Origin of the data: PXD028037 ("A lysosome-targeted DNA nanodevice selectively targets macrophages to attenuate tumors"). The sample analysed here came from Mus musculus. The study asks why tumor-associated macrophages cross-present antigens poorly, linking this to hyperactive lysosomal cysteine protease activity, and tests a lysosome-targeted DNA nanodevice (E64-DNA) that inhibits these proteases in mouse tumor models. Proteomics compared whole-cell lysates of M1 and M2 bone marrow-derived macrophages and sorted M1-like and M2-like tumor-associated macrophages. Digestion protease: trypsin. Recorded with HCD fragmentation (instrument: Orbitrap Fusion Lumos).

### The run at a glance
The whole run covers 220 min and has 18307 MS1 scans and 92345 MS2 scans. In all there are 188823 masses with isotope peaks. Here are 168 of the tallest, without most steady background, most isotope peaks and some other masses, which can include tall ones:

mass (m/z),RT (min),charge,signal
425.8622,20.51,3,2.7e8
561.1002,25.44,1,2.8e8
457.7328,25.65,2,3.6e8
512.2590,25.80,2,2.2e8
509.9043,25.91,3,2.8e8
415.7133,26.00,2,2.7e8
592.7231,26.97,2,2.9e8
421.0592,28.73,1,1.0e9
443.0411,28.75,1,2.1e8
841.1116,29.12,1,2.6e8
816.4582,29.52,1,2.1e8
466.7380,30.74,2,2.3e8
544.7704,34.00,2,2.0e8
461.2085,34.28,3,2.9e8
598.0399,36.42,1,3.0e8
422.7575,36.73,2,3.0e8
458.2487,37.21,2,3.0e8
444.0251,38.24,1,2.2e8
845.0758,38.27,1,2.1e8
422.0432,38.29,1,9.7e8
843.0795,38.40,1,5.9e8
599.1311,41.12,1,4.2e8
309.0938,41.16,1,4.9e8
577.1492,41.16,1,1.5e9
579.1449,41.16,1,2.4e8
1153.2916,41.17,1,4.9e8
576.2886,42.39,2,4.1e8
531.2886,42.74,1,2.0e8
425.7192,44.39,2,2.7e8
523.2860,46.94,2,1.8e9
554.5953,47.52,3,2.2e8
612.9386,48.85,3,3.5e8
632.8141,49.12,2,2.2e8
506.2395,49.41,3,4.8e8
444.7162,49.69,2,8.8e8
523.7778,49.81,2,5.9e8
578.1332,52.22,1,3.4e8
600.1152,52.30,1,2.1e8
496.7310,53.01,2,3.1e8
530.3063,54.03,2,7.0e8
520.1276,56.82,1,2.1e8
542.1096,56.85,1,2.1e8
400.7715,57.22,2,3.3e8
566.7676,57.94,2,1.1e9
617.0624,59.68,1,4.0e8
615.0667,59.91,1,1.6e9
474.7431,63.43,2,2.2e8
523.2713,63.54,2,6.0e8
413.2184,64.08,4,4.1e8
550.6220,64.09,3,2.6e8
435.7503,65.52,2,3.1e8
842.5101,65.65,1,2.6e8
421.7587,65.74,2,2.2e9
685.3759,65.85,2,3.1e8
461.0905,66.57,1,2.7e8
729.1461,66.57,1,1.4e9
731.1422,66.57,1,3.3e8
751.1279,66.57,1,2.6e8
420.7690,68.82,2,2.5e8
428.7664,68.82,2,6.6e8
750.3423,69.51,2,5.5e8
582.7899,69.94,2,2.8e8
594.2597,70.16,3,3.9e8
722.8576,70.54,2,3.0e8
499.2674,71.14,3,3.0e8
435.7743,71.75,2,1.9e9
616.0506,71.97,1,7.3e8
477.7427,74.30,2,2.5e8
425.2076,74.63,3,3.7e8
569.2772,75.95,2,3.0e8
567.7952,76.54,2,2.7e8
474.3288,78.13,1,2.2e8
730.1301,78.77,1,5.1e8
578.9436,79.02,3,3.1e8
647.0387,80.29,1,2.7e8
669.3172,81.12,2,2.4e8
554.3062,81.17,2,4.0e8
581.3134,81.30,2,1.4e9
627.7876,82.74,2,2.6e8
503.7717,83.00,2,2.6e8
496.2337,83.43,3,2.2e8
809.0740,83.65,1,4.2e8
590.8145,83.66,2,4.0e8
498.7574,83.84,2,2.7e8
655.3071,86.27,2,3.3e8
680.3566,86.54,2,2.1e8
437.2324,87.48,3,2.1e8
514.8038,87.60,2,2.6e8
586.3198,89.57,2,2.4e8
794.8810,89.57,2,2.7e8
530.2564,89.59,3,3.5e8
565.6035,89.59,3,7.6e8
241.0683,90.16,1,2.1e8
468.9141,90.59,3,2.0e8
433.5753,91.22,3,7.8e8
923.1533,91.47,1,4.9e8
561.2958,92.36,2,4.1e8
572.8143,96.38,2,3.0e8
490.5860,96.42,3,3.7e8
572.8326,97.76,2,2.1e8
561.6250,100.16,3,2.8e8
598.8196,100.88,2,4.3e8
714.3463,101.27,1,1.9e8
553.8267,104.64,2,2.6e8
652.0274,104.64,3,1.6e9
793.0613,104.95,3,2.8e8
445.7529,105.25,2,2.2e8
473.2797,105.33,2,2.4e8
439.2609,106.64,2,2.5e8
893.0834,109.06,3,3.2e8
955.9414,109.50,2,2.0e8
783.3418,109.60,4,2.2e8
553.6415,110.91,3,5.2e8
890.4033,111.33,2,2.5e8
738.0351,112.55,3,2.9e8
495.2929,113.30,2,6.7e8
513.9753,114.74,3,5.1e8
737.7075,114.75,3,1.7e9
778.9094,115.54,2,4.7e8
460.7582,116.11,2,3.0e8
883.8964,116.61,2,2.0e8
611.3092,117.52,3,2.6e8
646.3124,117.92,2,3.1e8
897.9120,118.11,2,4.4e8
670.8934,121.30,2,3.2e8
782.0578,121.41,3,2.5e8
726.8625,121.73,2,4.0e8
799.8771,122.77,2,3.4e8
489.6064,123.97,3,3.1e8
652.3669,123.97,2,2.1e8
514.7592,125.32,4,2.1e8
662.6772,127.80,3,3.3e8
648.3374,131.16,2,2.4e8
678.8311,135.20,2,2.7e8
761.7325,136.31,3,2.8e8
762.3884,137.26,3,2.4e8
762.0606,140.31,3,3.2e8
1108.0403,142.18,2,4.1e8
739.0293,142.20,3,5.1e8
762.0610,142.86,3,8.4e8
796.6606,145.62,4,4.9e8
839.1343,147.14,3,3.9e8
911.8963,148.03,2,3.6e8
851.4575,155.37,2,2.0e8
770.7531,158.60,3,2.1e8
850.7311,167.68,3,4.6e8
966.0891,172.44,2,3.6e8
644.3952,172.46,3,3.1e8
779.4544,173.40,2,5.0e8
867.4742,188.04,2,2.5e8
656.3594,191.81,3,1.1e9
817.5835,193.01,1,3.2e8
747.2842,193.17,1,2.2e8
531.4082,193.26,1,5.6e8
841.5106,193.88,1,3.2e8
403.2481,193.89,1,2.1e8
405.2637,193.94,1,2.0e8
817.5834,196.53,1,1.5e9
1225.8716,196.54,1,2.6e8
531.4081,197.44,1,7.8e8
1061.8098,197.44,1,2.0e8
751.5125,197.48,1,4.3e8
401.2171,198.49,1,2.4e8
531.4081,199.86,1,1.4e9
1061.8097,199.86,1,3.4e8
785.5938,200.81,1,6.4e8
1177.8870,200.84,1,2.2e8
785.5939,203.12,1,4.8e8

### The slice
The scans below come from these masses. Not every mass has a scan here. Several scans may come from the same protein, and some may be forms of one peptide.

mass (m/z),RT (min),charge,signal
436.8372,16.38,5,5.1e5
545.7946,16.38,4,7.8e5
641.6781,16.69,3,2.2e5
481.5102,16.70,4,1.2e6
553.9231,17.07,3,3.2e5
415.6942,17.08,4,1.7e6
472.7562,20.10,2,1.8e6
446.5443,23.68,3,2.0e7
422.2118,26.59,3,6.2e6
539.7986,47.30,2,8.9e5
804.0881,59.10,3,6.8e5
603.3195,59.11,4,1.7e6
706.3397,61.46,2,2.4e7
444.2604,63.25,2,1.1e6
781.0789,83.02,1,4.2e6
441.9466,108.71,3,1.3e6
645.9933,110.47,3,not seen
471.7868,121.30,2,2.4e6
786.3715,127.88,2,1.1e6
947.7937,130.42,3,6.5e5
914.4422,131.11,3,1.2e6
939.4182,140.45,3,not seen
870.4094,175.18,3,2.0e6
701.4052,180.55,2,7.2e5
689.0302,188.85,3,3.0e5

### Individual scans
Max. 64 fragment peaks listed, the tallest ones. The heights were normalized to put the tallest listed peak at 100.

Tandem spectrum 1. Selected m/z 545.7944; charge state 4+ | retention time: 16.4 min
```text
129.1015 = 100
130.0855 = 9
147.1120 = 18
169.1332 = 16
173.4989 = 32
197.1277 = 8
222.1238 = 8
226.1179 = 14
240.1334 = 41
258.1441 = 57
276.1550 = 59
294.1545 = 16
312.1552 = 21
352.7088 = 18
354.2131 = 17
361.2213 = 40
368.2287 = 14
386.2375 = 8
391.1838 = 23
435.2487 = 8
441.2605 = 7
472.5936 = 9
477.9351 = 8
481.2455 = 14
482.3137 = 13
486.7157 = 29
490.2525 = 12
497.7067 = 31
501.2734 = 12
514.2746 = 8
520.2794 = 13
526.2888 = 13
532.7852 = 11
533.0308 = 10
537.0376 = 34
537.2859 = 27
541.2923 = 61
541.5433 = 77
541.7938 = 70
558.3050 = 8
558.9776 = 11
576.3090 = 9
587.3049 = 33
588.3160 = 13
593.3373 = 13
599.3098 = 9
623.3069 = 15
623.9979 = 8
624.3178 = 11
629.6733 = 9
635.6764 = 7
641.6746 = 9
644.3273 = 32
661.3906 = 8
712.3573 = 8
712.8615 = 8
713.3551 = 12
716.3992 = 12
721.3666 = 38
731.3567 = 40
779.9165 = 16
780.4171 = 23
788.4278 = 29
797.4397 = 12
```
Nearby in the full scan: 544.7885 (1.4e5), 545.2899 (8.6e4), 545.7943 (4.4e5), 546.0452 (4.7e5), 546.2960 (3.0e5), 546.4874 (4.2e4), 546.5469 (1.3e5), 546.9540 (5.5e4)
Peptide: EKKPQKPVKEEQSGPVDEK, high, 99%
Source protein: Vacuolar protein sorting-associated protein 4B (Vps4b, P46467)
Labelled peaks:
129.1015 → y1-H2O
130.0855 → y1-NH3
147.1120 → y1
169.1332 → internal PV-CO
197.1277 → internal PV
226.1179 → internal PQ
240.1334 → b2-H2O
258.1441 → b2
276.1550 → y2
294.1545 → y5^2
312.1552 → internal PVD
354.2131 → internal KPQ
361.2213 → b6-H2O^2
368.2287 → b3-H2O
386.2375 → b3
391.1838 → y3
441.2605 → b11^3
481.2455 → y13^3
482.3137 → internal KKPQ
490.2525 → y4
541.2923 → parent-H2O^4
541.5433 → parent-NH3^4
541.7938 → parent-NH3^4 isotope
587.3049 → y5
593.3373 → b5-H2O
623.3069 → y11^2
635.6764 → b17^3
641.6746 → y17^3
644.3273 → y6
712.3573 → y13-H2O^2
712.8615 → y13-NH3^2
713.3551 → y7-H2O
716.3992 → b12-H2O^2
721.3666 → y13^2
731.3567 → y7
788.4278 → b14-H2O^2
797.4397 → b14^2

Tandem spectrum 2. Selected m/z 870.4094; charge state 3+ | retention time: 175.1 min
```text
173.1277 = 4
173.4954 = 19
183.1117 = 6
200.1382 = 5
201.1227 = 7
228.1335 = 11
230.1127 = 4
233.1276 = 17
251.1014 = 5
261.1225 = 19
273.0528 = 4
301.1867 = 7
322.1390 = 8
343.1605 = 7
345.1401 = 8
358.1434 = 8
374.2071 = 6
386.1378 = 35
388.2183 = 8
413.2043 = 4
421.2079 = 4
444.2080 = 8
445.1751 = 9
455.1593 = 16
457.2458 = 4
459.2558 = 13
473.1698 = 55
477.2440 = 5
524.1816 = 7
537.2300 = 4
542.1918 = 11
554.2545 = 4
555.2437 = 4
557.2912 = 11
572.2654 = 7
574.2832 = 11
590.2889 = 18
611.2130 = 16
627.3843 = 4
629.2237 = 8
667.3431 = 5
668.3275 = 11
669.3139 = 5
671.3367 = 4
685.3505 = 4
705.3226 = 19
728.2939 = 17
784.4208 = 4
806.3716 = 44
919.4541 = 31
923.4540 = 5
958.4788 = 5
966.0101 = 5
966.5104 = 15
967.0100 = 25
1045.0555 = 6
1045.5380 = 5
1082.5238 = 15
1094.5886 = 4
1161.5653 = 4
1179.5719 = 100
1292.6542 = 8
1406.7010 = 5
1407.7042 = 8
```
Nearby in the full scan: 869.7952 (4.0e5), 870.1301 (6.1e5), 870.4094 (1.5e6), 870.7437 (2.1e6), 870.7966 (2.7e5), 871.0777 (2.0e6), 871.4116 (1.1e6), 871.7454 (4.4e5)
Peptide: C[+39.9949]ELSSSVQTDINLPYLTMDASGPK, medium, 75%
Source protein: Stress-70 protein, mitochondrial (Hspa9, P38647), if the peptide is right
Labelled peaks:
173.1277 → internal LS-CO
183.1117 → internal LS-H2O
200.1382 → internal VQ-CO
201.1227 → internal LS
228.1335 → internal VQ
230.1127 → internal QT
233.1276 → internal PY-CO
261.1225 → internal PY
273.0528 → b2
301.1867 → y3
343.1605 → internal DIN
345.1401 → internal QTD
358.1434 → a3
374.2071 → internal LPY
386.1378 → b3
388.2183 → y4
444.2080 → internal VQTD
445.1751 → a4
455.1593 → b4-H2O
459.2558 → y5
473.1698 → b4
542.1918 → b5-H2O
574.2832 → y6
590.2889 → y11^2
629.2237 → b6-H2O
705.3226 → y7
728.2939 → b7-H2O
806.3716 → y8
919.4541 → y9
923.4540 → y17-H2O^2
1082.5238 → y10
1161.5653 → y11-H2O
1179.5719 → y11
1292.6542 → y12
1406.7010 → y13
1407.7042 → y13 isotope

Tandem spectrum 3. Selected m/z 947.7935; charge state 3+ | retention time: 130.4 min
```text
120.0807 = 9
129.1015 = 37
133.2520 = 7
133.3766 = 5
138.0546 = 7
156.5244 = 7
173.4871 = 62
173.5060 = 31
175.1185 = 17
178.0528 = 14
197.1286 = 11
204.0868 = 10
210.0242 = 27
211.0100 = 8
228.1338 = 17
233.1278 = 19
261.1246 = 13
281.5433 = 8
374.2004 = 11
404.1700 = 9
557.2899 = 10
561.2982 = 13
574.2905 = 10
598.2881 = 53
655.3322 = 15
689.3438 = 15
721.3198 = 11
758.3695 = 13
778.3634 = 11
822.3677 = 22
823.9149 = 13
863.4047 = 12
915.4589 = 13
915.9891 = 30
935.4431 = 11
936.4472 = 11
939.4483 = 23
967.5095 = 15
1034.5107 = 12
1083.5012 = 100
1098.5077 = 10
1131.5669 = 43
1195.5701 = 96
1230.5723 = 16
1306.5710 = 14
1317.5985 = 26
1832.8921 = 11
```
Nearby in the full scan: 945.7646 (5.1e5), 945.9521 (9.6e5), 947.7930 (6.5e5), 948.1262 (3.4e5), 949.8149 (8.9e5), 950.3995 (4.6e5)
Peptide: AKC[+57.0215]ELSSSVQTDINLPYLTM[+15.9949]DASGPK, fairly high, 90%
Source protein: Stress-70 protein, mitochondrial (Hspa9, P38647)
Labelled peaks:
129.1015 → y1-H2O
574.2905 → y6
598.2881 → y11^2
721.3198 → y7
758.3695 → b14-H2O^2
822.3677 → y8
823.9149 → b15^2
863.4047 → b8
935.4431 → y9
936.4472 → y9 isotope
1034.5107 → y10-CH4SO
1098.5077 → y10
1131.5669 → y11-CH4SO
1195.5701 → y11
1306.5710 → b12
Apparently also in the isolation window: LGFNFSFPC[+57.0215]HQTGLDR (2+, m/z 948.44): y1 175.1185, y5 561.2982, y9 1083.5012, y10 1230.5723, y11 1317.5985

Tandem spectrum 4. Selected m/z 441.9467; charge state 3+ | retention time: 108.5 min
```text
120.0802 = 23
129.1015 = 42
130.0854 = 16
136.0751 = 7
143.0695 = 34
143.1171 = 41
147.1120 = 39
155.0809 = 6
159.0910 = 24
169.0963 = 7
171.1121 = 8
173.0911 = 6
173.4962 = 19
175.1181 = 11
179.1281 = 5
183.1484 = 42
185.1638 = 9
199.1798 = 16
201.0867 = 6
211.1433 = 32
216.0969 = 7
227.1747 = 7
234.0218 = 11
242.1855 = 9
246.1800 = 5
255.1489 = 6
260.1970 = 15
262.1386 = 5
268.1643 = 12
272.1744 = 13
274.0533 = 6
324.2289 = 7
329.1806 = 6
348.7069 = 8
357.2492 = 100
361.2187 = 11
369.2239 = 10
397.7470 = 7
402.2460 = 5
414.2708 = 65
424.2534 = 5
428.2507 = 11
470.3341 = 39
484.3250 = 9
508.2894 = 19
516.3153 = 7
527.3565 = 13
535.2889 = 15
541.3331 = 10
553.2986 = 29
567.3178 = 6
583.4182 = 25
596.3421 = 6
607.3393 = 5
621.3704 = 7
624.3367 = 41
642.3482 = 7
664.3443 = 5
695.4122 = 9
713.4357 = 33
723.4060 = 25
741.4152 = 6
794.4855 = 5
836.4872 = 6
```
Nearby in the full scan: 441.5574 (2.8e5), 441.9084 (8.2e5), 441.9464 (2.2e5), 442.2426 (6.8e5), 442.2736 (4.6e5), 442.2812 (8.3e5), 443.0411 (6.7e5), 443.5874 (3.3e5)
Peptide: EALKEAVILPIK, high, 99%
Source protein: Vacuolar protein sorting-associated protein 4B (Vps4b, P46467) (or a close relative)
Labelled peaks:
129.1015 → y1-H2O
130.0854 → y1-NH3
147.1120 → y1
173.0911 → a2
179.1281 → y3^2
201.0867 → b2
242.1855 → y2-H2O
260.1970 → y2
324.2289 → internal ILP
329.1806 → internal KEA
357.2492 → y3
424.2534 → b4-H2O
428.2507 → internal KEAV
470.3341 → y4
553.2986 → b5-H2O
583.4182 → y5
624.3367 → b6-H2O
642.3482 → b6
723.4060 → b7-H2O
741.4152 → b7
836.4872 → b8-H2O

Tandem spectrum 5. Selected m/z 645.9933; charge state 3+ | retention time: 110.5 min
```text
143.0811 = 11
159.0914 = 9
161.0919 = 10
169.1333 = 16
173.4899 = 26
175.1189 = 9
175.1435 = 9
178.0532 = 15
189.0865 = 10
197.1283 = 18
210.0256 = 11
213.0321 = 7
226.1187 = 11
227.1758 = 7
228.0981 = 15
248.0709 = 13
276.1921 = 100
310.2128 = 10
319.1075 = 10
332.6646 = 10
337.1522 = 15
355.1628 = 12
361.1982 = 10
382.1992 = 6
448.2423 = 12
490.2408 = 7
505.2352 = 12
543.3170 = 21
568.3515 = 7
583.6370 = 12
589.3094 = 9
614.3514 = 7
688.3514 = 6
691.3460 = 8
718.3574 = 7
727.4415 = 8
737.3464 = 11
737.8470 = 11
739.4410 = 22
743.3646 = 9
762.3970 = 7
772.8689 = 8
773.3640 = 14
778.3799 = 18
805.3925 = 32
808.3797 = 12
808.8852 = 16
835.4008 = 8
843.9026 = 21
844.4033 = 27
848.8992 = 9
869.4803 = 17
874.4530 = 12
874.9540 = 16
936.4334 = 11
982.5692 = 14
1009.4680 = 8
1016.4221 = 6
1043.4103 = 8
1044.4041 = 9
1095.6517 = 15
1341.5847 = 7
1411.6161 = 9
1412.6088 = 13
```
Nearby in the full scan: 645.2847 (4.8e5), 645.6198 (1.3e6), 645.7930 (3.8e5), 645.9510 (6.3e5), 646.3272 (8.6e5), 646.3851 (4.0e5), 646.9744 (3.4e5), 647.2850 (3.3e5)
Peptide: STPQFPHGVMDPVPEVAK, low, 50%
Source protein: Sphingosine-1-phosphate lyase 1 (Sgpl1, Q8R0X7), if the peptide is right
Labelled peaks:
161.0919 → a2
189.0865 → b2
543.3170 → y5
688.3514 → y13^2
737.3464 → b14-NH3^2
737.8470 → b14-NH3^2 isotope
739.4410 → y7
874.4530 → y16^2
874.9540 → y16^2 isotope

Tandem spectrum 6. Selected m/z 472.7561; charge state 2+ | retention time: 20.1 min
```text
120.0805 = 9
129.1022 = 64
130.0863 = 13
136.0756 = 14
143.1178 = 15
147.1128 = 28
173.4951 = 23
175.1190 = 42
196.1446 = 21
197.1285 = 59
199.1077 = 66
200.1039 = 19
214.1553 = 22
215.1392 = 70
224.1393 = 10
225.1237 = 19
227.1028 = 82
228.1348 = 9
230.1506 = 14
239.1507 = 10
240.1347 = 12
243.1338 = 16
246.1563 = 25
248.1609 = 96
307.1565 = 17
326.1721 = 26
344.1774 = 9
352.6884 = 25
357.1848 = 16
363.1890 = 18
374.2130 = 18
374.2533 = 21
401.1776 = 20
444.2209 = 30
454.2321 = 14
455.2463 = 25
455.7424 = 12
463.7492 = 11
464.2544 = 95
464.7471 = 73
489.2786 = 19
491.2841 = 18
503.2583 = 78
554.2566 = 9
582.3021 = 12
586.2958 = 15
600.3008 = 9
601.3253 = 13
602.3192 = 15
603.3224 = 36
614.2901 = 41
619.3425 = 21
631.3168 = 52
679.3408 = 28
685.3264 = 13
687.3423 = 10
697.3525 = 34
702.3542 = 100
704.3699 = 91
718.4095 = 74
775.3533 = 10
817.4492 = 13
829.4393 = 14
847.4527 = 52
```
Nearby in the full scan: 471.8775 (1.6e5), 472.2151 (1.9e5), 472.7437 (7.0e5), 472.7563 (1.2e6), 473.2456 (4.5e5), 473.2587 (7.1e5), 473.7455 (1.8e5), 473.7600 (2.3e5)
Peptide: PEVQKDTK, high, 99%
Source protein: Stress-70 protein, mitochondrial (Hspa9, P38647)
Labelled peaks:
129.1022 → y1-H2O
130.0863 → y1-NH3
147.1128 → y1
199.1077 → a2
227.1028 → b2
230.1506 → y2-H2O
248.1609 → y2
326.1721 → b3
363.1890 → y3
454.2321 → b4
463.7492 → parent-H2O^2
491.2841 → y4
601.3253 → y5-H2O
602.3192 → y5-NH3
619.3425 → y5
679.3408 → b6-H2O
697.3525 → b6
718.4095 → y6
829.4393 → y7-H2O
847.4527 → y7

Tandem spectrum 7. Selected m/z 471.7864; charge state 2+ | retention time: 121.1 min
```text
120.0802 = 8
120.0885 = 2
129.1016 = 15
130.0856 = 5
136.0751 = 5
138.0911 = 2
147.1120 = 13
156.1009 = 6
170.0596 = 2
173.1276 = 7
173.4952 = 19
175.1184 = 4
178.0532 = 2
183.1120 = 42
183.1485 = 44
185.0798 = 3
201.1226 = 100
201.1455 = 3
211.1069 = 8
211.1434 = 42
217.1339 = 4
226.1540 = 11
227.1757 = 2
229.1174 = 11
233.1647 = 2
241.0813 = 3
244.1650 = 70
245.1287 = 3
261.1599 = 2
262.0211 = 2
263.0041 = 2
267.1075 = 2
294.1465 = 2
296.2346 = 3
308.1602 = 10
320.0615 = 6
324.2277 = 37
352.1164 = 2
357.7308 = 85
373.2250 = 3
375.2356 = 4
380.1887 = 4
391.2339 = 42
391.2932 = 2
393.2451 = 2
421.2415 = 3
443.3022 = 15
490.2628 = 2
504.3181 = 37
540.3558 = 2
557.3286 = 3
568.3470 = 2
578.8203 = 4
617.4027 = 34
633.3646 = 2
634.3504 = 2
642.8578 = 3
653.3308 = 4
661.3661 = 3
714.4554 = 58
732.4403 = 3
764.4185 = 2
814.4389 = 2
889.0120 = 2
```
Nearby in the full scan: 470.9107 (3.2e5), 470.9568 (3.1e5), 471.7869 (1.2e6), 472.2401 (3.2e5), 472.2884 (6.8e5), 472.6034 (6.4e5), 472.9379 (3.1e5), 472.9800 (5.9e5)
Peptide: EVPLIFPK, high, 99%
Source protein: Acyl-coenzyme A thioesterase 9, mitochondrial (Acot9, Q9R0X4) (or a close relative)
Labelled peaks:
120.0802 → imm F
129.1016 → y1-H2O
130.0856 → y1-NH3
147.1120 → y1
183.1485 → internal PL-CO
201.1226 → a2
211.1069 → b2-H2O
211.1434 → internal PL
217.1339 → internal FP-CO
226.1540 → y2-H2O
227.1757 → internal LI
229.1174 → b2
233.1647 → internal IF-CO
244.1650 → y2
245.1287 → internal FP
261.1599 → internal IF
308.1602 → b3-H2O
324.2277 → internal PLI
357.7308 → y6^2
373.2250 → y3-H2O
391.2339 → y3
421.2415 → b4-H2O
504.3181 → y4
568.3470 → internal PLIFP
617.4027 → y5
714.4554 → y6

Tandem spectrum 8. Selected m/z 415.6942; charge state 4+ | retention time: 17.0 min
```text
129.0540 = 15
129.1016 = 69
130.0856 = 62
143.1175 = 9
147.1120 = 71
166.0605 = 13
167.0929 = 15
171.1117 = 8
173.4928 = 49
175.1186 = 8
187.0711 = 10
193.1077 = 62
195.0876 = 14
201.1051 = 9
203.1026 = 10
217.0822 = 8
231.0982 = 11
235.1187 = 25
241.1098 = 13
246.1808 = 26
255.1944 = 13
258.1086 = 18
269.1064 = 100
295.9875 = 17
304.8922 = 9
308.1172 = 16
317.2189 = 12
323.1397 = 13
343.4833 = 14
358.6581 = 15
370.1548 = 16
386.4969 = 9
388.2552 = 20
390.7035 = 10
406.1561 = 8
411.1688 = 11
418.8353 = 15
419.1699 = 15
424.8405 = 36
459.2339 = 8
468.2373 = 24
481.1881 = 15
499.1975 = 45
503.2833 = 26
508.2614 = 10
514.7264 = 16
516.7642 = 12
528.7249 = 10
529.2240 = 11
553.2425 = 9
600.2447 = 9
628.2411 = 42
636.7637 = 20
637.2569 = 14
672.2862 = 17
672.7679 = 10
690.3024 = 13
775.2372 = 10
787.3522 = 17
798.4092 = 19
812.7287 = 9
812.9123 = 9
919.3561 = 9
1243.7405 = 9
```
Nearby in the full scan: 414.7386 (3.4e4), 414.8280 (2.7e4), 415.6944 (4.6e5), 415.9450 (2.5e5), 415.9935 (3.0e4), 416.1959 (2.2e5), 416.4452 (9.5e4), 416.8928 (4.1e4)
Peptide: HMTEEPHGHTDAAVK, high, 99%
Source protein: PHD finger protein 11 (Phf11, A6H5X4)
Labelled peaks:
129.1016 → y1-H2O
130.0856 → y1-NH3
143.1175 → internal AV-CO
147.1120 → y1
167.0929 → internal HG-CO
171.1117 → internal AV
187.0711 → internal DA
195.0876 → internal HG
203.1026 → internal TE-CO
217.0822 → internal TD
231.0982 → internal TE
235.1187 → internal PH
241.1098 → a2
246.1808 → y2
258.1086 → internal DAA
269.1064 → b2
317.2189 → y3
370.1548 → b3
386.4969 → b10^3
388.2552 → y4
390.7035 → y8-H2O^2
424.8405 → b11^3
459.2339 → y9-H2O^2
468.2373 → y9^2
481.1881 → b4-H2O
499.1975 → b4
503.2833 → y5
516.7642 → y10^2
528.7249 → b9^2
529.2240 → b9^2 isotope
600.2447 → a5
628.2411 → b5
636.7637 → b11^2
798.4092 → y8

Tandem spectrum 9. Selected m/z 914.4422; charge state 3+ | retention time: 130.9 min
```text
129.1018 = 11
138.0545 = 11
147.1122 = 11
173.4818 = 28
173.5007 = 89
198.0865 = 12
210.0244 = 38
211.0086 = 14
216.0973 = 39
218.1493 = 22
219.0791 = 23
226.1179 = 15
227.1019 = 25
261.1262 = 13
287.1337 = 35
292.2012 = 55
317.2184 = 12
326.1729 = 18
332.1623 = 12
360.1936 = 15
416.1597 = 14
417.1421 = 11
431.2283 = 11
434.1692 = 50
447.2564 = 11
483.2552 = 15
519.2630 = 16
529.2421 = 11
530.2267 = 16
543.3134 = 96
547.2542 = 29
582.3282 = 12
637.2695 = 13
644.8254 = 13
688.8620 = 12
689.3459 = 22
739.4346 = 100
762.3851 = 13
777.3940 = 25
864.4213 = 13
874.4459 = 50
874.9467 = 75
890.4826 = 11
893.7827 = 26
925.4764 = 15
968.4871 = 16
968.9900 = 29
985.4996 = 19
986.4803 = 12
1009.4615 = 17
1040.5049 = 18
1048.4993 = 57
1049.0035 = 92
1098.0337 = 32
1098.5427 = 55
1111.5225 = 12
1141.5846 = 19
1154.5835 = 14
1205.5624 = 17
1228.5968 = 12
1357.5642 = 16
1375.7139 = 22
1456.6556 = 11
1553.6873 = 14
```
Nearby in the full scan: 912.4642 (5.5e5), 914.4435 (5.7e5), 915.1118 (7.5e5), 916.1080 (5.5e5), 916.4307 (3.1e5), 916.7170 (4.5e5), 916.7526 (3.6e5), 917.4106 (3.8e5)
Peptide: NTAM[+15.9949]LVC[+57.0215]STPQFPHGVMDPVPEVAK, high, 99%
Source protein: Sphingosine-1-phosphate lyase 1 (Sgpl1, Q8R0X7)
Labelled peaks:
129.1018 → y1-H2O
147.1122 → y1
198.0865 → b2-H2O
216.0973 → b2
218.1493 → y2
219.0791 → internal AM[+15.9949]
226.1179 → internal PQ
227.1019 → internal PE
261.1262 → internal M[+15.9949]L
287.1337 → b3
317.2184 → y3
326.1729 → internal VPE
332.1623 → internal AM[+15.9949]L
360.1936 → internal M[+15.9949]LV
416.1597 → b4-H2O
417.1421 → b4-NH3
431.2283 → internal AM[+15.9949]LV
434.1692 → b4
483.2552 → b5-CH4SO
519.2630 → a5
529.2421 → b5-H2O
530.2267 → b5-NH3
543.3134 → y5
547.2542 → b5
582.3282 → b6-CH4SO
739.4346 → y7
874.4459 → y16^2
874.9467 → y16^2 isotope
968.4871 → y18^2
968.9900 → y18^2 isotope
985.4996 → y9
1048.4993 → y19^2
1049.0035 → y19^2 isotope
1098.0337 → y20^2
1098.5427 → y20^2 isotope
1141.5846 → y11
1154.5835 → y21^2
1375.7139 → y13

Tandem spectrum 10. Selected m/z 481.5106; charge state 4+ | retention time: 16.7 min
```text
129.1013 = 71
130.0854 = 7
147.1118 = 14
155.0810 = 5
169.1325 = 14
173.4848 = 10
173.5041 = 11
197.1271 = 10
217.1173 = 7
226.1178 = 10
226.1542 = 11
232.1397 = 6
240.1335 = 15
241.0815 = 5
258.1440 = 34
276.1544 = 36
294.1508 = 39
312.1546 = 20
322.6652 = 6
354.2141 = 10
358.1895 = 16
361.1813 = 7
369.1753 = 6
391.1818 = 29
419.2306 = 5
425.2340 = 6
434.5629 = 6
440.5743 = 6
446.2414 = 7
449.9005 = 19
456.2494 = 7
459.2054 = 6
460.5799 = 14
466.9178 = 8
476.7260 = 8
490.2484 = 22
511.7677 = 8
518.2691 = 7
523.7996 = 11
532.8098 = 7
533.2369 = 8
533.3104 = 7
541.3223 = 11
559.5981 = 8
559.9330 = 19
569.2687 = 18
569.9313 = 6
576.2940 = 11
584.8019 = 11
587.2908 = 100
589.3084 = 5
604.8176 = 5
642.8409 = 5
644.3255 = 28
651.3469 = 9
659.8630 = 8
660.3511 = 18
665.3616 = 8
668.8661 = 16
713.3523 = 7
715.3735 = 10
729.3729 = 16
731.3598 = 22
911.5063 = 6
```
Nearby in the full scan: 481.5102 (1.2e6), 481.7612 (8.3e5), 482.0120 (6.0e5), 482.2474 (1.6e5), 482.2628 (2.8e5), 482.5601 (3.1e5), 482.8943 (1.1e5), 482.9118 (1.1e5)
Compared with scan 1, the neutral mass is about 257.14 Da lighter. Recurring here: scan 1's y1, y2, y3, y4, y5^2, y6 and y7. Moved by the same mass, divided by the ion's charge: that scan's b14^2 to 668.8661 (b12^2 here).
Peptide: KPQKPVKEEQSGPVDEK, high, 99%
Source protein: Vacuolar protein sorting-associated protein 4B (Vps4b, P46467)
Labelled peaks:
129.1013 → y1-H2O
130.0854 → y1-NH3
147.1118 → y1
226.1542 → b2
258.1440 → y2-H2O
276.1544 → y2
294.1508 → y5^2
312.1546 → internal PVD
322.6652 → y6^2
354.2141 → b3
369.1753 → internal GPVD
391.1818 → y3
446.2414 → b12^3
490.2484 → y4
523.7996 → b9-H2O^2
532.8098 → b9^2
533.3104 → b9^2 isotope
644.3255 → y6
659.8630 → b12-H2O^2
660.3511 → b12-NH3^2
668.8661 → b12^2
713.3523 → y7-H2O
731.3598 → y7

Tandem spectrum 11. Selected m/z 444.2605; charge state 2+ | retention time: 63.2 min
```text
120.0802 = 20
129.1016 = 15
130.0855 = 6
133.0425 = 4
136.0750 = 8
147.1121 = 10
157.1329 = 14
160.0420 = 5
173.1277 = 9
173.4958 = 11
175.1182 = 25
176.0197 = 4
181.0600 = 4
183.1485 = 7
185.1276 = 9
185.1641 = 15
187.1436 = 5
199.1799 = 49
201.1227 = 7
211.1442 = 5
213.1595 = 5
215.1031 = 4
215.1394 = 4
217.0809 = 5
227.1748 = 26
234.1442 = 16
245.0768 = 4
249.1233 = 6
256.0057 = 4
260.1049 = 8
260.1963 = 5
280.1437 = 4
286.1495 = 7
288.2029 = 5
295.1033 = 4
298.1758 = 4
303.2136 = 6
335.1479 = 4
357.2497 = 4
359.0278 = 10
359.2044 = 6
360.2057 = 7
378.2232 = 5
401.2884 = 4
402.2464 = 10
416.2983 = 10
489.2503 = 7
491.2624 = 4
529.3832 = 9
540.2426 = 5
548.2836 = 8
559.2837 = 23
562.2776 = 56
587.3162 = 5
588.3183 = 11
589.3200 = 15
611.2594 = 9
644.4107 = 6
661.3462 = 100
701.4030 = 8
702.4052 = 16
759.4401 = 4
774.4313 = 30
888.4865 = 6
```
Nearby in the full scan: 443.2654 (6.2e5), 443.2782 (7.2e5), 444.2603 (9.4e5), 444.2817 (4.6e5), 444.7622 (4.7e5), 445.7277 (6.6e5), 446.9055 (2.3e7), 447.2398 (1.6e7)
Peptide: ILVC[+57.0215]VQR, high, 98%
Source protein: Ribosome quality control complex subunit NEMF (Nemf, Q8CCP0) (or a close relative)
Labelled peaks:
133.0425 → imm C(cam)
175.1182 → y1
185.1641 → internal LV-CO
199.1799 → a2
213.1595 → internal LV
227.1748 → b2
260.1049 → internal VC[+57.0215]
286.1495 → y2-NH3
402.2464 → y3
562.2776 → y4
661.3462 → y5
774.4313 → y6

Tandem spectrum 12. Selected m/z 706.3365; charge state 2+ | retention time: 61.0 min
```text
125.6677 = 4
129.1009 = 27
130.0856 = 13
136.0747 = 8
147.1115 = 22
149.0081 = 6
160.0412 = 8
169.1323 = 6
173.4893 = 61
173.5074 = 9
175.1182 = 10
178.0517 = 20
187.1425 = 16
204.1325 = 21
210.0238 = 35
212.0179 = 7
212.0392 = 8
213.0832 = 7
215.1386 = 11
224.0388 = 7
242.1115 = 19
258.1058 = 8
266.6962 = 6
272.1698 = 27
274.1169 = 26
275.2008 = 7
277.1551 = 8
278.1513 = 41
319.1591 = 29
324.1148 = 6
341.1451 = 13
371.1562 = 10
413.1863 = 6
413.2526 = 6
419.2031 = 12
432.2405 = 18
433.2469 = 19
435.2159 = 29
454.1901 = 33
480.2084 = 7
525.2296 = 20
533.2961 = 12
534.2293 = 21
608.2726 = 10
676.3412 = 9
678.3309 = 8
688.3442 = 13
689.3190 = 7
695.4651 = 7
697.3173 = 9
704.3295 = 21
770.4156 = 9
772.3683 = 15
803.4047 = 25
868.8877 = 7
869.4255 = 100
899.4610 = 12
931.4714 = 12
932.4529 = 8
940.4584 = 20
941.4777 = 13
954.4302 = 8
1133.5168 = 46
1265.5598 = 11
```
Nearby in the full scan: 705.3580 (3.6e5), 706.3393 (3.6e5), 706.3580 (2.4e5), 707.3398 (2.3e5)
Peptide: [+42.0106]-AQETAPPC[+57.0215]GPVSR, fairly high, 95%
Source protein: PHD finger protein 11 (Phf11, A6H5X4)
Labelled peaks:
175.1182 → y1
242.1115 → b2
371.1562 → b3
435.2159 → y8^2
454.1901 → b4-H2O
525.2296 → b5-H2O
697.3173 → parent-H2O^2
772.3683 → y7
869.4255 → y8
940.4584 → y9
Apparently also in the isolation window: RFDDAVVQSDMK (2+, m/z 705.84): y1 147.1115, y2 278.1513, b3 419.2031, y4 480.2084, b4 534.2293, b6 704.3295, b7 803.4047, b10 1133.5168

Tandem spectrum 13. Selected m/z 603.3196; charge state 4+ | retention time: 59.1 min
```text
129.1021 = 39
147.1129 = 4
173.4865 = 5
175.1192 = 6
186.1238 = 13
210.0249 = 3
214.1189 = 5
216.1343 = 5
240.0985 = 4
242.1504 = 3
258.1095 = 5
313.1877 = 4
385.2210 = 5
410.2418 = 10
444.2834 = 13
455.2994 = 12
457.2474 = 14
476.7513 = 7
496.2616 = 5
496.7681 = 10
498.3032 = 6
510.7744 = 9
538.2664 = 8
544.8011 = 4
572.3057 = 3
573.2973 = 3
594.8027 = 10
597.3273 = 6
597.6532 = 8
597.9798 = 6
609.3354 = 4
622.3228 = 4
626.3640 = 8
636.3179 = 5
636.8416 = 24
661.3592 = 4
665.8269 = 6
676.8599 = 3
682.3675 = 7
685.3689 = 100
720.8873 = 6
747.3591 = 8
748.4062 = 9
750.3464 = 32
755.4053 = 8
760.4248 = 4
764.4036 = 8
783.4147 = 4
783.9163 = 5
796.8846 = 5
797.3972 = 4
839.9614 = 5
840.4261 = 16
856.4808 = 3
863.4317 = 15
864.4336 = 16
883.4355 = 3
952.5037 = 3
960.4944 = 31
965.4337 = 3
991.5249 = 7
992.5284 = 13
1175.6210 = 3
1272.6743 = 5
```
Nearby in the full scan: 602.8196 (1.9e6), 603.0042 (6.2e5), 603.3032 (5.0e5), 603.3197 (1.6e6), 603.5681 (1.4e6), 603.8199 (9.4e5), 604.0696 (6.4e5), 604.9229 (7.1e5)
Peptide: KQQLQEQSAPPSKPDGQLQFR, high, 99%
Source protein: Nucleobindin-1 (Nucb1, Q02819)
Labelled peaks:
175.1192 → y1
216.1343 → internal SK
240.0985 → internal QE-H2O
242.1504 → internal QL
258.1095 → internal QE
313.1877 → internal PSK
385.2210 → b3
410.2418 → internal PPSK
457.2474 → y12^3
476.7513 → b8-H2O^2
498.3032 → b4
544.8011 → y9^2
609.3354 → b5-NH3
622.3228 → internal PPSKPD
626.3640 → b5
636.8416 → y11^2
676.8599 → y12-NH3^2
685.3689 → y12^2
720.8873 → y13^2
748.4062 → y6
755.4053 → b6
764.4036 → y14^2
863.4317 → y7
864.4336 → y7 isotope
960.4944 → y8
1175.6210 → y10
1272.6743 → y11

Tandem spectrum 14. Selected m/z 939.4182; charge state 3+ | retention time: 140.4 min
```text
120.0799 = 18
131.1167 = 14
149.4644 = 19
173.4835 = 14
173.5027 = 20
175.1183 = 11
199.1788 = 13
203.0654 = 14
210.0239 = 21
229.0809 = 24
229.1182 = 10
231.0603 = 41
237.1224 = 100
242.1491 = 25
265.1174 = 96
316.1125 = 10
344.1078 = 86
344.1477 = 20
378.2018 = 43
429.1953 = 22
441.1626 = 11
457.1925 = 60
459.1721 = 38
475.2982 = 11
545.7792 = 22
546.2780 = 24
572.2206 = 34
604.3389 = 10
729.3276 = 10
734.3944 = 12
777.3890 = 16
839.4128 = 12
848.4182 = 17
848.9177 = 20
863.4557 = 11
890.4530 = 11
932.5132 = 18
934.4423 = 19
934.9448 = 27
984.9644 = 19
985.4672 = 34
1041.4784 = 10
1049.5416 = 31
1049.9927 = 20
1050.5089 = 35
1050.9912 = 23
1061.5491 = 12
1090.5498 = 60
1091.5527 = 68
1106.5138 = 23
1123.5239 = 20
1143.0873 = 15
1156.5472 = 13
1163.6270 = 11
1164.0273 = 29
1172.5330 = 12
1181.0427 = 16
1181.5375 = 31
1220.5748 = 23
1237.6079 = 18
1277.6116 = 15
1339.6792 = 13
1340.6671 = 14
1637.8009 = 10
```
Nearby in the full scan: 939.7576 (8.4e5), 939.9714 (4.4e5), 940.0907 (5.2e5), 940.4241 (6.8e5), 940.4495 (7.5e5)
Peptide: [+42.0106]-ADDLDFETGDAGASATFPMQC[+57.0215]SALRK, fairly high, 90%
Source protein: Eukaryotic translation initiation factor 5A-1 (Eif5a, P63242)
Labelled peaks:
120.0799 → imm F
229.0809 → b2
316.1125 → a3
344.1078 → b3
344.1477 → internal DDL
429.1953 → a4
457.1925 → b4
459.1721 → internal DDLD
545.7792 → y9^2
546.2780 → y9^2 isotope
572.2206 → b5
734.3944 → y6
839.4128 → y16-H2O^2
848.4182 → y16^2
848.9177 → y16^2 isotope
934.4423 → y18^2
934.9448 → y18^2 isotope
984.9644 → y19^2
985.4672 → y19^2 isotope
1090.5498 → y9
1091.5527 → y9 isotope
1220.5748 → y10-NH3
1237.6079 → y10

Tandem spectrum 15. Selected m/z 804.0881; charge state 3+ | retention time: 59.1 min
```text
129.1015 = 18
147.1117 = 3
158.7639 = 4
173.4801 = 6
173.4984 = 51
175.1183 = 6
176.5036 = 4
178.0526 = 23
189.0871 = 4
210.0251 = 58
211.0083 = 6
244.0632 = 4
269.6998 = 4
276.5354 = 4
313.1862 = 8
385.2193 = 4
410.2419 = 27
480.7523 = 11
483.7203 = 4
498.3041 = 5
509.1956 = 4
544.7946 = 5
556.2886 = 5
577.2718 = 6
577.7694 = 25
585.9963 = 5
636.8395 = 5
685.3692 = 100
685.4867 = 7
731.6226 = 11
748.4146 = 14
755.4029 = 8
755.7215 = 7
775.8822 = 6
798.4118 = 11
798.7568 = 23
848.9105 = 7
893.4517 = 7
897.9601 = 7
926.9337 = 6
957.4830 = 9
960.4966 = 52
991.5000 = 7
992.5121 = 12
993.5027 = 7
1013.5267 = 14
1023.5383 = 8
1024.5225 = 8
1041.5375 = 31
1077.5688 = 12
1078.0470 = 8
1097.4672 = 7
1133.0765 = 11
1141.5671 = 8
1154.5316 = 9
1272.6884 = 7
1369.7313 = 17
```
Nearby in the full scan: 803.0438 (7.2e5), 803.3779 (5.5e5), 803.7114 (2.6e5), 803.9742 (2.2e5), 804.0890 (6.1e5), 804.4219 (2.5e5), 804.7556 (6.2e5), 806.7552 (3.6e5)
The same neutral mass as scan 13, in a different charge state and at about the same time. Recurring here: scan 13's b6, y1, y6, y8, y9^2, y11, y11^2 and y12^2.
Peptide: KQQLQEQSAPPSKPDGQLQFR, high, 99%
Source protein: Nucleobindin-1 (Nucb1, Q02819)
Labelled peaks:
175.1183 → y1
313.1862 → internal PSK
385.2193 → b3
410.2419 → internal PPSK
480.7523 → y8^2
498.3041 → b4
544.7946 → y9^2
636.8395 → y11^2
685.3692 → y12^2
748.4146 → y6
755.4029 → b6
798.4118 → parent-NH3^3
960.4966 → y8
1013.5267 → y18^2
1023.5383 → b9-H2O
1024.5225 → b9-NH3
1041.5375 → b9
1077.5688 → y19^2
1133.0765 → y20-NH3^2
1141.5671 → y20^2
1272.6884 → y11
1369.7313 → y12

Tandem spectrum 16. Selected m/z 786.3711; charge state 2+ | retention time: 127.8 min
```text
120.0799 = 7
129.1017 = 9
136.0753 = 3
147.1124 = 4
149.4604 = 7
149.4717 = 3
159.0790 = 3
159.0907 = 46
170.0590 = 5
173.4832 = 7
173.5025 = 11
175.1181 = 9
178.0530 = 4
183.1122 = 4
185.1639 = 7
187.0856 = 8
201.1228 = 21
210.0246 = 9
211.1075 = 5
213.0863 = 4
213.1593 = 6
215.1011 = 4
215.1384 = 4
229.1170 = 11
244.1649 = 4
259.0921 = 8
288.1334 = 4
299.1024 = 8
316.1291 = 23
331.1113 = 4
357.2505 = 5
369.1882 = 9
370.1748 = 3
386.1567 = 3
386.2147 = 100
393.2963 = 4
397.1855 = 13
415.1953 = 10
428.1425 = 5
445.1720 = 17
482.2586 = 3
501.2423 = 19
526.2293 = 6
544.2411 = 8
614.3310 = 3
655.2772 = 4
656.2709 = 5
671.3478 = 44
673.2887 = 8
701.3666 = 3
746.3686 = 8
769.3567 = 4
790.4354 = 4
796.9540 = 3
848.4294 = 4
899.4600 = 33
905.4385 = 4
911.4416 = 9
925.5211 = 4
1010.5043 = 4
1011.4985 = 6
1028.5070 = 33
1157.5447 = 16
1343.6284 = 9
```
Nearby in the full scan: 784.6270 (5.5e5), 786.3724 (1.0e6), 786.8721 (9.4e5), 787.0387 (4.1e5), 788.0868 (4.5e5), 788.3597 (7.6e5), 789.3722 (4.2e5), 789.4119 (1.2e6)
Peptide: EVWEELDGLDPNR, high, 99%
Source protein: Nucleobindin-1 (Nucb1, Q02819)
Labelled peaks:
159.0907 → imm W
175.1181 → y1
201.1228 → a2
211.1075 → b2-H2O
213.0863 → internal DP
229.1170 → b2
259.0921 → internal EE
288.1334 → internal WE-CO
316.1291 → internal WE
369.1882 → y3-NH3
386.2147 → y3
397.1855 → b3-H2O
415.1953 → b3
445.1720 → internal WEE
501.2423 → y4
526.2293 → b4-H2O
544.2411 → b4
614.3310 → y5
655.2772 → b5-H2O
671.3478 → y6
673.2887 → b5
769.3567 → y7-NH3
899.4600 → y8
1010.5043 → y9-H2O
1028.5070 → y9
1157.5447 → y10
1343.6284 → y11

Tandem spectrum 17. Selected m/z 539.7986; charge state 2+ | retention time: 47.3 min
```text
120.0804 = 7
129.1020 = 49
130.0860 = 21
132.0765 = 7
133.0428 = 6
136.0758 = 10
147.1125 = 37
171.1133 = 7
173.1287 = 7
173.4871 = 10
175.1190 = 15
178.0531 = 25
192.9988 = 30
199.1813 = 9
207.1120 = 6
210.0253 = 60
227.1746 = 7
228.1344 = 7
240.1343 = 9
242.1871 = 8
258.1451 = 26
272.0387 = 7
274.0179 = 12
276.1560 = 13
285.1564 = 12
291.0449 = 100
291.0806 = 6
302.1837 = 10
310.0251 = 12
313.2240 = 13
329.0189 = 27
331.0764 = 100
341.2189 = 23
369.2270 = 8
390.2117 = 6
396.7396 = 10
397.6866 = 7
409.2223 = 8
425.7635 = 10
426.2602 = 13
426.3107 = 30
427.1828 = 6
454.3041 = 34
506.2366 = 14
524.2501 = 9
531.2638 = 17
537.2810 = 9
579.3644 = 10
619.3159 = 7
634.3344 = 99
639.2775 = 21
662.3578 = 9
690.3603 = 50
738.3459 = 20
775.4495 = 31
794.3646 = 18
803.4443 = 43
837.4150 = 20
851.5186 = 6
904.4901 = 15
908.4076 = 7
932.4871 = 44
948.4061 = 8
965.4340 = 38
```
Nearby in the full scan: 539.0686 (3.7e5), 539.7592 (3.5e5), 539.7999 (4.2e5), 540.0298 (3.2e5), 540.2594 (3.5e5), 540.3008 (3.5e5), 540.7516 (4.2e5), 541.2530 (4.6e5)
Peptide: AYRDLALEK, high, 99%
Source protein: Sphingosine-1-phosphate lyase 1 (Sgpl1, Q8R0X7)
Labelled peaks:
129.1020 → y1-H2O
130.0860 → y1-NH3
136.0758 → imm Y
147.1125 → y1
207.1120 → a2
258.1451 → y2-H2O
276.1560 → y2
506.2366 → b4
619.3159 → b5
690.3603 → b6
775.4495 → a7
803.4443 → b7
904.4901 → a8
932.4871 → b8
Apparently also in the isolation window: IGNC[+57.0215]PFSQR (2+, m/z 539.76): b2 171.1133, y1 175.1190, b3 285.1564, y3 390.2117, y4 537.2810, y5 634.3344, y6 794.3646, y7 908.4076, y8 965.4340

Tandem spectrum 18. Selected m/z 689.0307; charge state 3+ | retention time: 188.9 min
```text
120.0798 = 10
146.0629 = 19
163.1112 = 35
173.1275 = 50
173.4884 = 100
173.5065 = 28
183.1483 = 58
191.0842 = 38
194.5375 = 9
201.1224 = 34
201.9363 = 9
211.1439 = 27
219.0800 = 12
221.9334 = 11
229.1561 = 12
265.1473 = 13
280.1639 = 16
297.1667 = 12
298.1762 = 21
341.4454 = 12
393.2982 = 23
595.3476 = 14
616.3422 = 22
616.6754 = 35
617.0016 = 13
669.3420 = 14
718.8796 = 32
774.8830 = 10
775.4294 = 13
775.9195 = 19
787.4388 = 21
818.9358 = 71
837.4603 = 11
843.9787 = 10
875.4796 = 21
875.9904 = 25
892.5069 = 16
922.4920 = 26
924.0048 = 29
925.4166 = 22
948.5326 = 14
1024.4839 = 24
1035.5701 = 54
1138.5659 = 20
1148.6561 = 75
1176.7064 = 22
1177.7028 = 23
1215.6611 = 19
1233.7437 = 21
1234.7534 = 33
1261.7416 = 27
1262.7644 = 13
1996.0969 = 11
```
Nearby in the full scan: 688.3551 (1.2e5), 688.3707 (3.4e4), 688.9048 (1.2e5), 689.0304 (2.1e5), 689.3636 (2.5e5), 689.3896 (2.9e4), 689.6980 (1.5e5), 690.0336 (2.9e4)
Peptide: MSPLSIVTVLVDKIDM[+15.9949]C[+57.0215]K, fairly high, 90%
Source protein: Acyl-coenzyme A thioesterase 9, mitochondrial (Acot9, Q9R0X4)
Labelled peaks:
191.0842 → a2
219.0800 → b2
280.1639 → internal SPL-H2O
298.1762 → internal SPL
616.3422 → y16^3
616.6754 → y16^3 isotope
669.3420 → y11^2
718.8796 → y12^2
775.4294 → y13^2
818.9358 → y14^2
875.4796 → y15^2
924.0048 → y16^2
925.4166 → y7
1024.4839 → y8

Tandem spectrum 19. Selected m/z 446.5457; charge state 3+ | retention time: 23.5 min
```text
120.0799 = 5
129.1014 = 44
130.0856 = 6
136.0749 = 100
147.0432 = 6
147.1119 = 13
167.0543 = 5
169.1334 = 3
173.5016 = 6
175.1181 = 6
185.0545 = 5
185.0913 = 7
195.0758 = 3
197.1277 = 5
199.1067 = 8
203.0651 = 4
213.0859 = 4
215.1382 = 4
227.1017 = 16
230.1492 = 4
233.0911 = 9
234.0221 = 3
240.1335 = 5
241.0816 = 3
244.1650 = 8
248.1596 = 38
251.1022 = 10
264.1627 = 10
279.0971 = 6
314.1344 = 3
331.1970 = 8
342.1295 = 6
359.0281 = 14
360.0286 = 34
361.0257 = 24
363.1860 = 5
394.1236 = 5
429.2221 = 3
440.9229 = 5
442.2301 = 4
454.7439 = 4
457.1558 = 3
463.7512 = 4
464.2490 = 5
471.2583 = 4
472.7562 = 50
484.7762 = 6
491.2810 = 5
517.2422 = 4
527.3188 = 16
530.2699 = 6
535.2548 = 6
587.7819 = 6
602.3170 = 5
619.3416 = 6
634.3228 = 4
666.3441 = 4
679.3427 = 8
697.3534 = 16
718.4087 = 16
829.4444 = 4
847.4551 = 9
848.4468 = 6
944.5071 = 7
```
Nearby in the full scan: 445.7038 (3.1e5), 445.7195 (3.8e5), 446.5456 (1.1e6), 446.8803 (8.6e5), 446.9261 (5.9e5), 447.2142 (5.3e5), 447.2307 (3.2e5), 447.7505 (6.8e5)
Relative to scan 6, this peptide measures about 393.12 Da heavier. Recurring here: scan 6's y1, y2, y3, y4, y5, y6 and y7.
Peptide: YDDPEVQKDTK, high, 99%
Source protein: Stress-70 protein, mitochondrial (Hspa9, P38647)
Labelled peaks:
129.1014 → y1-H2O
130.0856 → y1-NH3
136.0749 → imm Y
147.1119 → y1
185.0913 → internal DP-CO
199.1067 → internal PE-CO
213.0859 → internal DP
227.1017 → internal PE
230.1492 → y2-H2O
248.1596 → y2
251.1022 → a2
279.0971 → b2
342.1295 → internal DPE
363.1860 → y3
394.1236 → b3
457.1558 → internal DDPE
463.7512 → y8-H2O^2
464.2490 → y8-NH3^2
471.2583 → internal VQKD
472.7562 → y8^2
491.2810 → y4
530.2699 → y9^2
587.7819 → y10^2
602.3170 → y5-NH3
619.3416 → y5
697.3534 → internal PEVQKD
718.4087 → y6
829.4444 → y7-H2O
847.4551 → y7
944.5071 → y8

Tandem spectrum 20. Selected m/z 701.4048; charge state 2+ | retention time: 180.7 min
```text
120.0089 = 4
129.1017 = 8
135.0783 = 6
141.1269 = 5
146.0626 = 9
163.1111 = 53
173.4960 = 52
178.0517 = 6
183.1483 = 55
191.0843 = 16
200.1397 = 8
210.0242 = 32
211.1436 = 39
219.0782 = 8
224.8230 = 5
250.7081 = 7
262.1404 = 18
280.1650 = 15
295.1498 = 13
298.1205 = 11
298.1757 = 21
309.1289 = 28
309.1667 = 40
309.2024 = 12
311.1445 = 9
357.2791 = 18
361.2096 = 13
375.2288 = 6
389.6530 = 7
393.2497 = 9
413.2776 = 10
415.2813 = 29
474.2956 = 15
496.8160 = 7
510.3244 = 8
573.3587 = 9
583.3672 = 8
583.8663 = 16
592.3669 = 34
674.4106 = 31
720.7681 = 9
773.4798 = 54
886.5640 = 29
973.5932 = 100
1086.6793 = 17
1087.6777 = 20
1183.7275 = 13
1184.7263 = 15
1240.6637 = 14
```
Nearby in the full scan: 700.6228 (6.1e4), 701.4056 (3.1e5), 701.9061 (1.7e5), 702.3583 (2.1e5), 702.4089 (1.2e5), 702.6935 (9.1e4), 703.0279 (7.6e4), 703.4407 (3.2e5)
Against scan 18, this peptide measures about 663.28 Da lighter. Shared peaks include scan 18's b2. Shifted by that mass, divided by the ion's charge: scan 18's y7 to 262.1404 (y2 here), y8 to 361.2096 (y3 here), y16^2 to 592.3669 (y11^2 here).
Peptide: MSPLSIVTVLVDK, high, 99%
Source protein: Acyl-coenzyme A thioesterase 9, mitochondrial (Acot9, Q9R0X4)
Labelled peaks:
129.1017 → y1-H2O
183.1483 → internal PL-CO
191.0843 → a2
211.1436 → internal PL
219.0782 → b2
262.1404 → y2
280.1650 → internal SPL-H2O
298.1205 → b3-H2O
298.1757 → internal SPL
361.2096 → y3
413.2776 → internal LSIV
474.2956 → y4
573.3587 → y5
583.3672 → y11-H2O^2
592.3669 → y11^2
674.4106 → y6
773.4798 → y7
886.5640 → y8
973.5932 → y9
1086.6793 → y10
1087.6777 → y10 isotope
1183.7275 → y11
1184.7263 → y11 isotope

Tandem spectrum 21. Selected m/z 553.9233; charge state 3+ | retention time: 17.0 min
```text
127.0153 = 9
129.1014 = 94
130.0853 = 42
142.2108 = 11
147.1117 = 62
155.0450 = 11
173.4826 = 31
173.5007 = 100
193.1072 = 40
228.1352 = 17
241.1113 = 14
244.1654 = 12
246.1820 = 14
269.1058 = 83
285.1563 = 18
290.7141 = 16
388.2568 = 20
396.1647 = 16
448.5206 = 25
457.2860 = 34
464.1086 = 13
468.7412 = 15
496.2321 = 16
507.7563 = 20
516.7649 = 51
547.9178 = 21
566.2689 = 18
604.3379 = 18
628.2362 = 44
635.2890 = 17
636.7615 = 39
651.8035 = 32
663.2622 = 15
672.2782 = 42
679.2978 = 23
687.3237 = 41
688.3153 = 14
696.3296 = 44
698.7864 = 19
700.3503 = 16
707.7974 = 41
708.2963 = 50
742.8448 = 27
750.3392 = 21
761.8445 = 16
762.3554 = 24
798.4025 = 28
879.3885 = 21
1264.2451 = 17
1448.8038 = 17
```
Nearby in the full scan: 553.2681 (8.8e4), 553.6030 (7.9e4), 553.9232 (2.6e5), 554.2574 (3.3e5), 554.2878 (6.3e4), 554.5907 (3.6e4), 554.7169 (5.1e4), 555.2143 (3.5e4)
Same neutral mass as scan 8, in a different charge state and at about the same time. Recurring here: that scan's b2, b5, b11^2, y1, y2, y4, y8 and y10^2.
Peptide: HMTEEPHGHTDAAVK, high, 99%
Source protein: PHD finger protein 11 (Phf11, A6H5X4)
Labelled peaks:
129.1014 → y1-H2O
130.0853 → y1-NH3
147.1117 → y1
241.1113 → a2
246.1820 → y2
269.1058 → b2
388.2568 → y4
507.7563 → y10-H2O^2
516.7649 → y10^2
547.9178 → parent-H2O^3
604.3379 → y6
628.2362 → b5
636.7615 → b11^2
663.2622 → b12-H2O^2
672.2782 → b12^2
687.3237 → y13-H2O^2
696.3296 → y13^2
698.7864 → b13-H2O^2
707.7974 → b13^2
708.2963 → b13^2 isotope
761.8445 → y14^2
798.4025 → y8

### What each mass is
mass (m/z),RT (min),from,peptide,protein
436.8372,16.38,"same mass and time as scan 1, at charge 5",EKKPQKPVKEEQSGPVDEK,Vps4b
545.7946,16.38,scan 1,EKKPQKPVKEEQSGPVDEK,Vps4b
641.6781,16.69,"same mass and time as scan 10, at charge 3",KPQKPVKEEQSGPVDEK,Vps4b
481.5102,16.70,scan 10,KPQKPVKEEQSGPVDEK,Vps4b
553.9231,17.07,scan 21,HMTEEPHGHTDAAVK,Phf11
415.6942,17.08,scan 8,HMTEEPHGHTDAAVK,Phf11
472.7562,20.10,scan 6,PEVQKDTK,Hspa9
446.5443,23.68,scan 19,YDDPEVQKDTK,Hspa9
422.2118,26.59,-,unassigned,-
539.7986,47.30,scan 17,AYRDLALEK,Sgpl1
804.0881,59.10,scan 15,KQQLQEQSAPPSKPDGQLQFR,Nucb1
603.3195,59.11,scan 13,KQQLQEQSAPPSKPDGQLQFR,Nucb1
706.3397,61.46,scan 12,[+42.0106]-AQETAPPC[+57.0215]GPVSR,Phf11
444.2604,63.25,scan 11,ILVC[+57.0215]VQR,Nemf (or a close relative)
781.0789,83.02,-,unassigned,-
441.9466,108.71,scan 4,EALKEAVILPIK,Vps4b (or a close relative)
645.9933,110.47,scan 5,STPQFPHGVMDPVPEVAK (only a guess),"Sgpl1, if the peptide is right"
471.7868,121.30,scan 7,EVPLIFPK,Acot9 (or a close relative)
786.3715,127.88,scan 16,EVWEELDGLDPNR,Nucb1
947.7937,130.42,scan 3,AKC[+57.0215]ELSSSVQTDINLPYLTM[+15.9949]DASGPK,Hspa9
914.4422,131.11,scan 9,NTAM[+15.9949]LVC[+57.0215]STPQFPHGVMDPVPEVAK,Sgpl1
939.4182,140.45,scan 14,[+42.0106]-ADDLDFETGDAGASATFPMQC[+57.0215]SALRK,Eif5a
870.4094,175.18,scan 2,C[+39.9949]ELSSSVQTDINLPYLTMDASGPK (uncertain),"Hspa9, if the peptide is right"
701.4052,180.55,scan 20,MSPLSIVTVLVDK,Acot9
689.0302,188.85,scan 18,MSPLSIVTVLVDKIDM[+15.9949]C[+57.0215]K,Acot9

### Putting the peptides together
- Scans 1, 4 and 10: 3 peptides of Vacuolar protein sorting-associated protein 4B (Vps4b, P46467). These scans cover residues 80-98 and 144-155 of its 444 residues. 1 of the peptides could also come from a close relative.
- Scans 3, 6 and 19: 3 peptides of Stress-70 protein, mitochondrial (Hspa9, P38647). These scans cover residues 128-138 and 315-340 of its 679 residues. Scan 2 may belong here too.
- Scans 7, 18 and 20: 3 peptides of Acyl-coenzyme A thioesterase 9, mitochondrial (Acot9, Q9R0X4). These scans cover residues 138-155 and 400-407 of its 439 residues. 1 of the peptides could also come from a close relative.
- Scans 8, 12 and 21: 2 peptides of PHD finger protein 11 (Phf11, A6H5X4). These scans cover residues 2-14 and 187-201 of its 337 residues.
- Scans 9 and 17: 2 peptides of Sphingosine-1-phosphate lyase 1 (Sgpl1, Q8R0X7). These scans cover residues 220-228 and 279-303 of its 568 residues. Scan 5 may belong here too.
- Scans 13, 15 and 16: 2 peptides of Nucleobindin-1 (Nucb1, Q02819). These scans cover residues 229-241 and 399-419 of its 459 residues.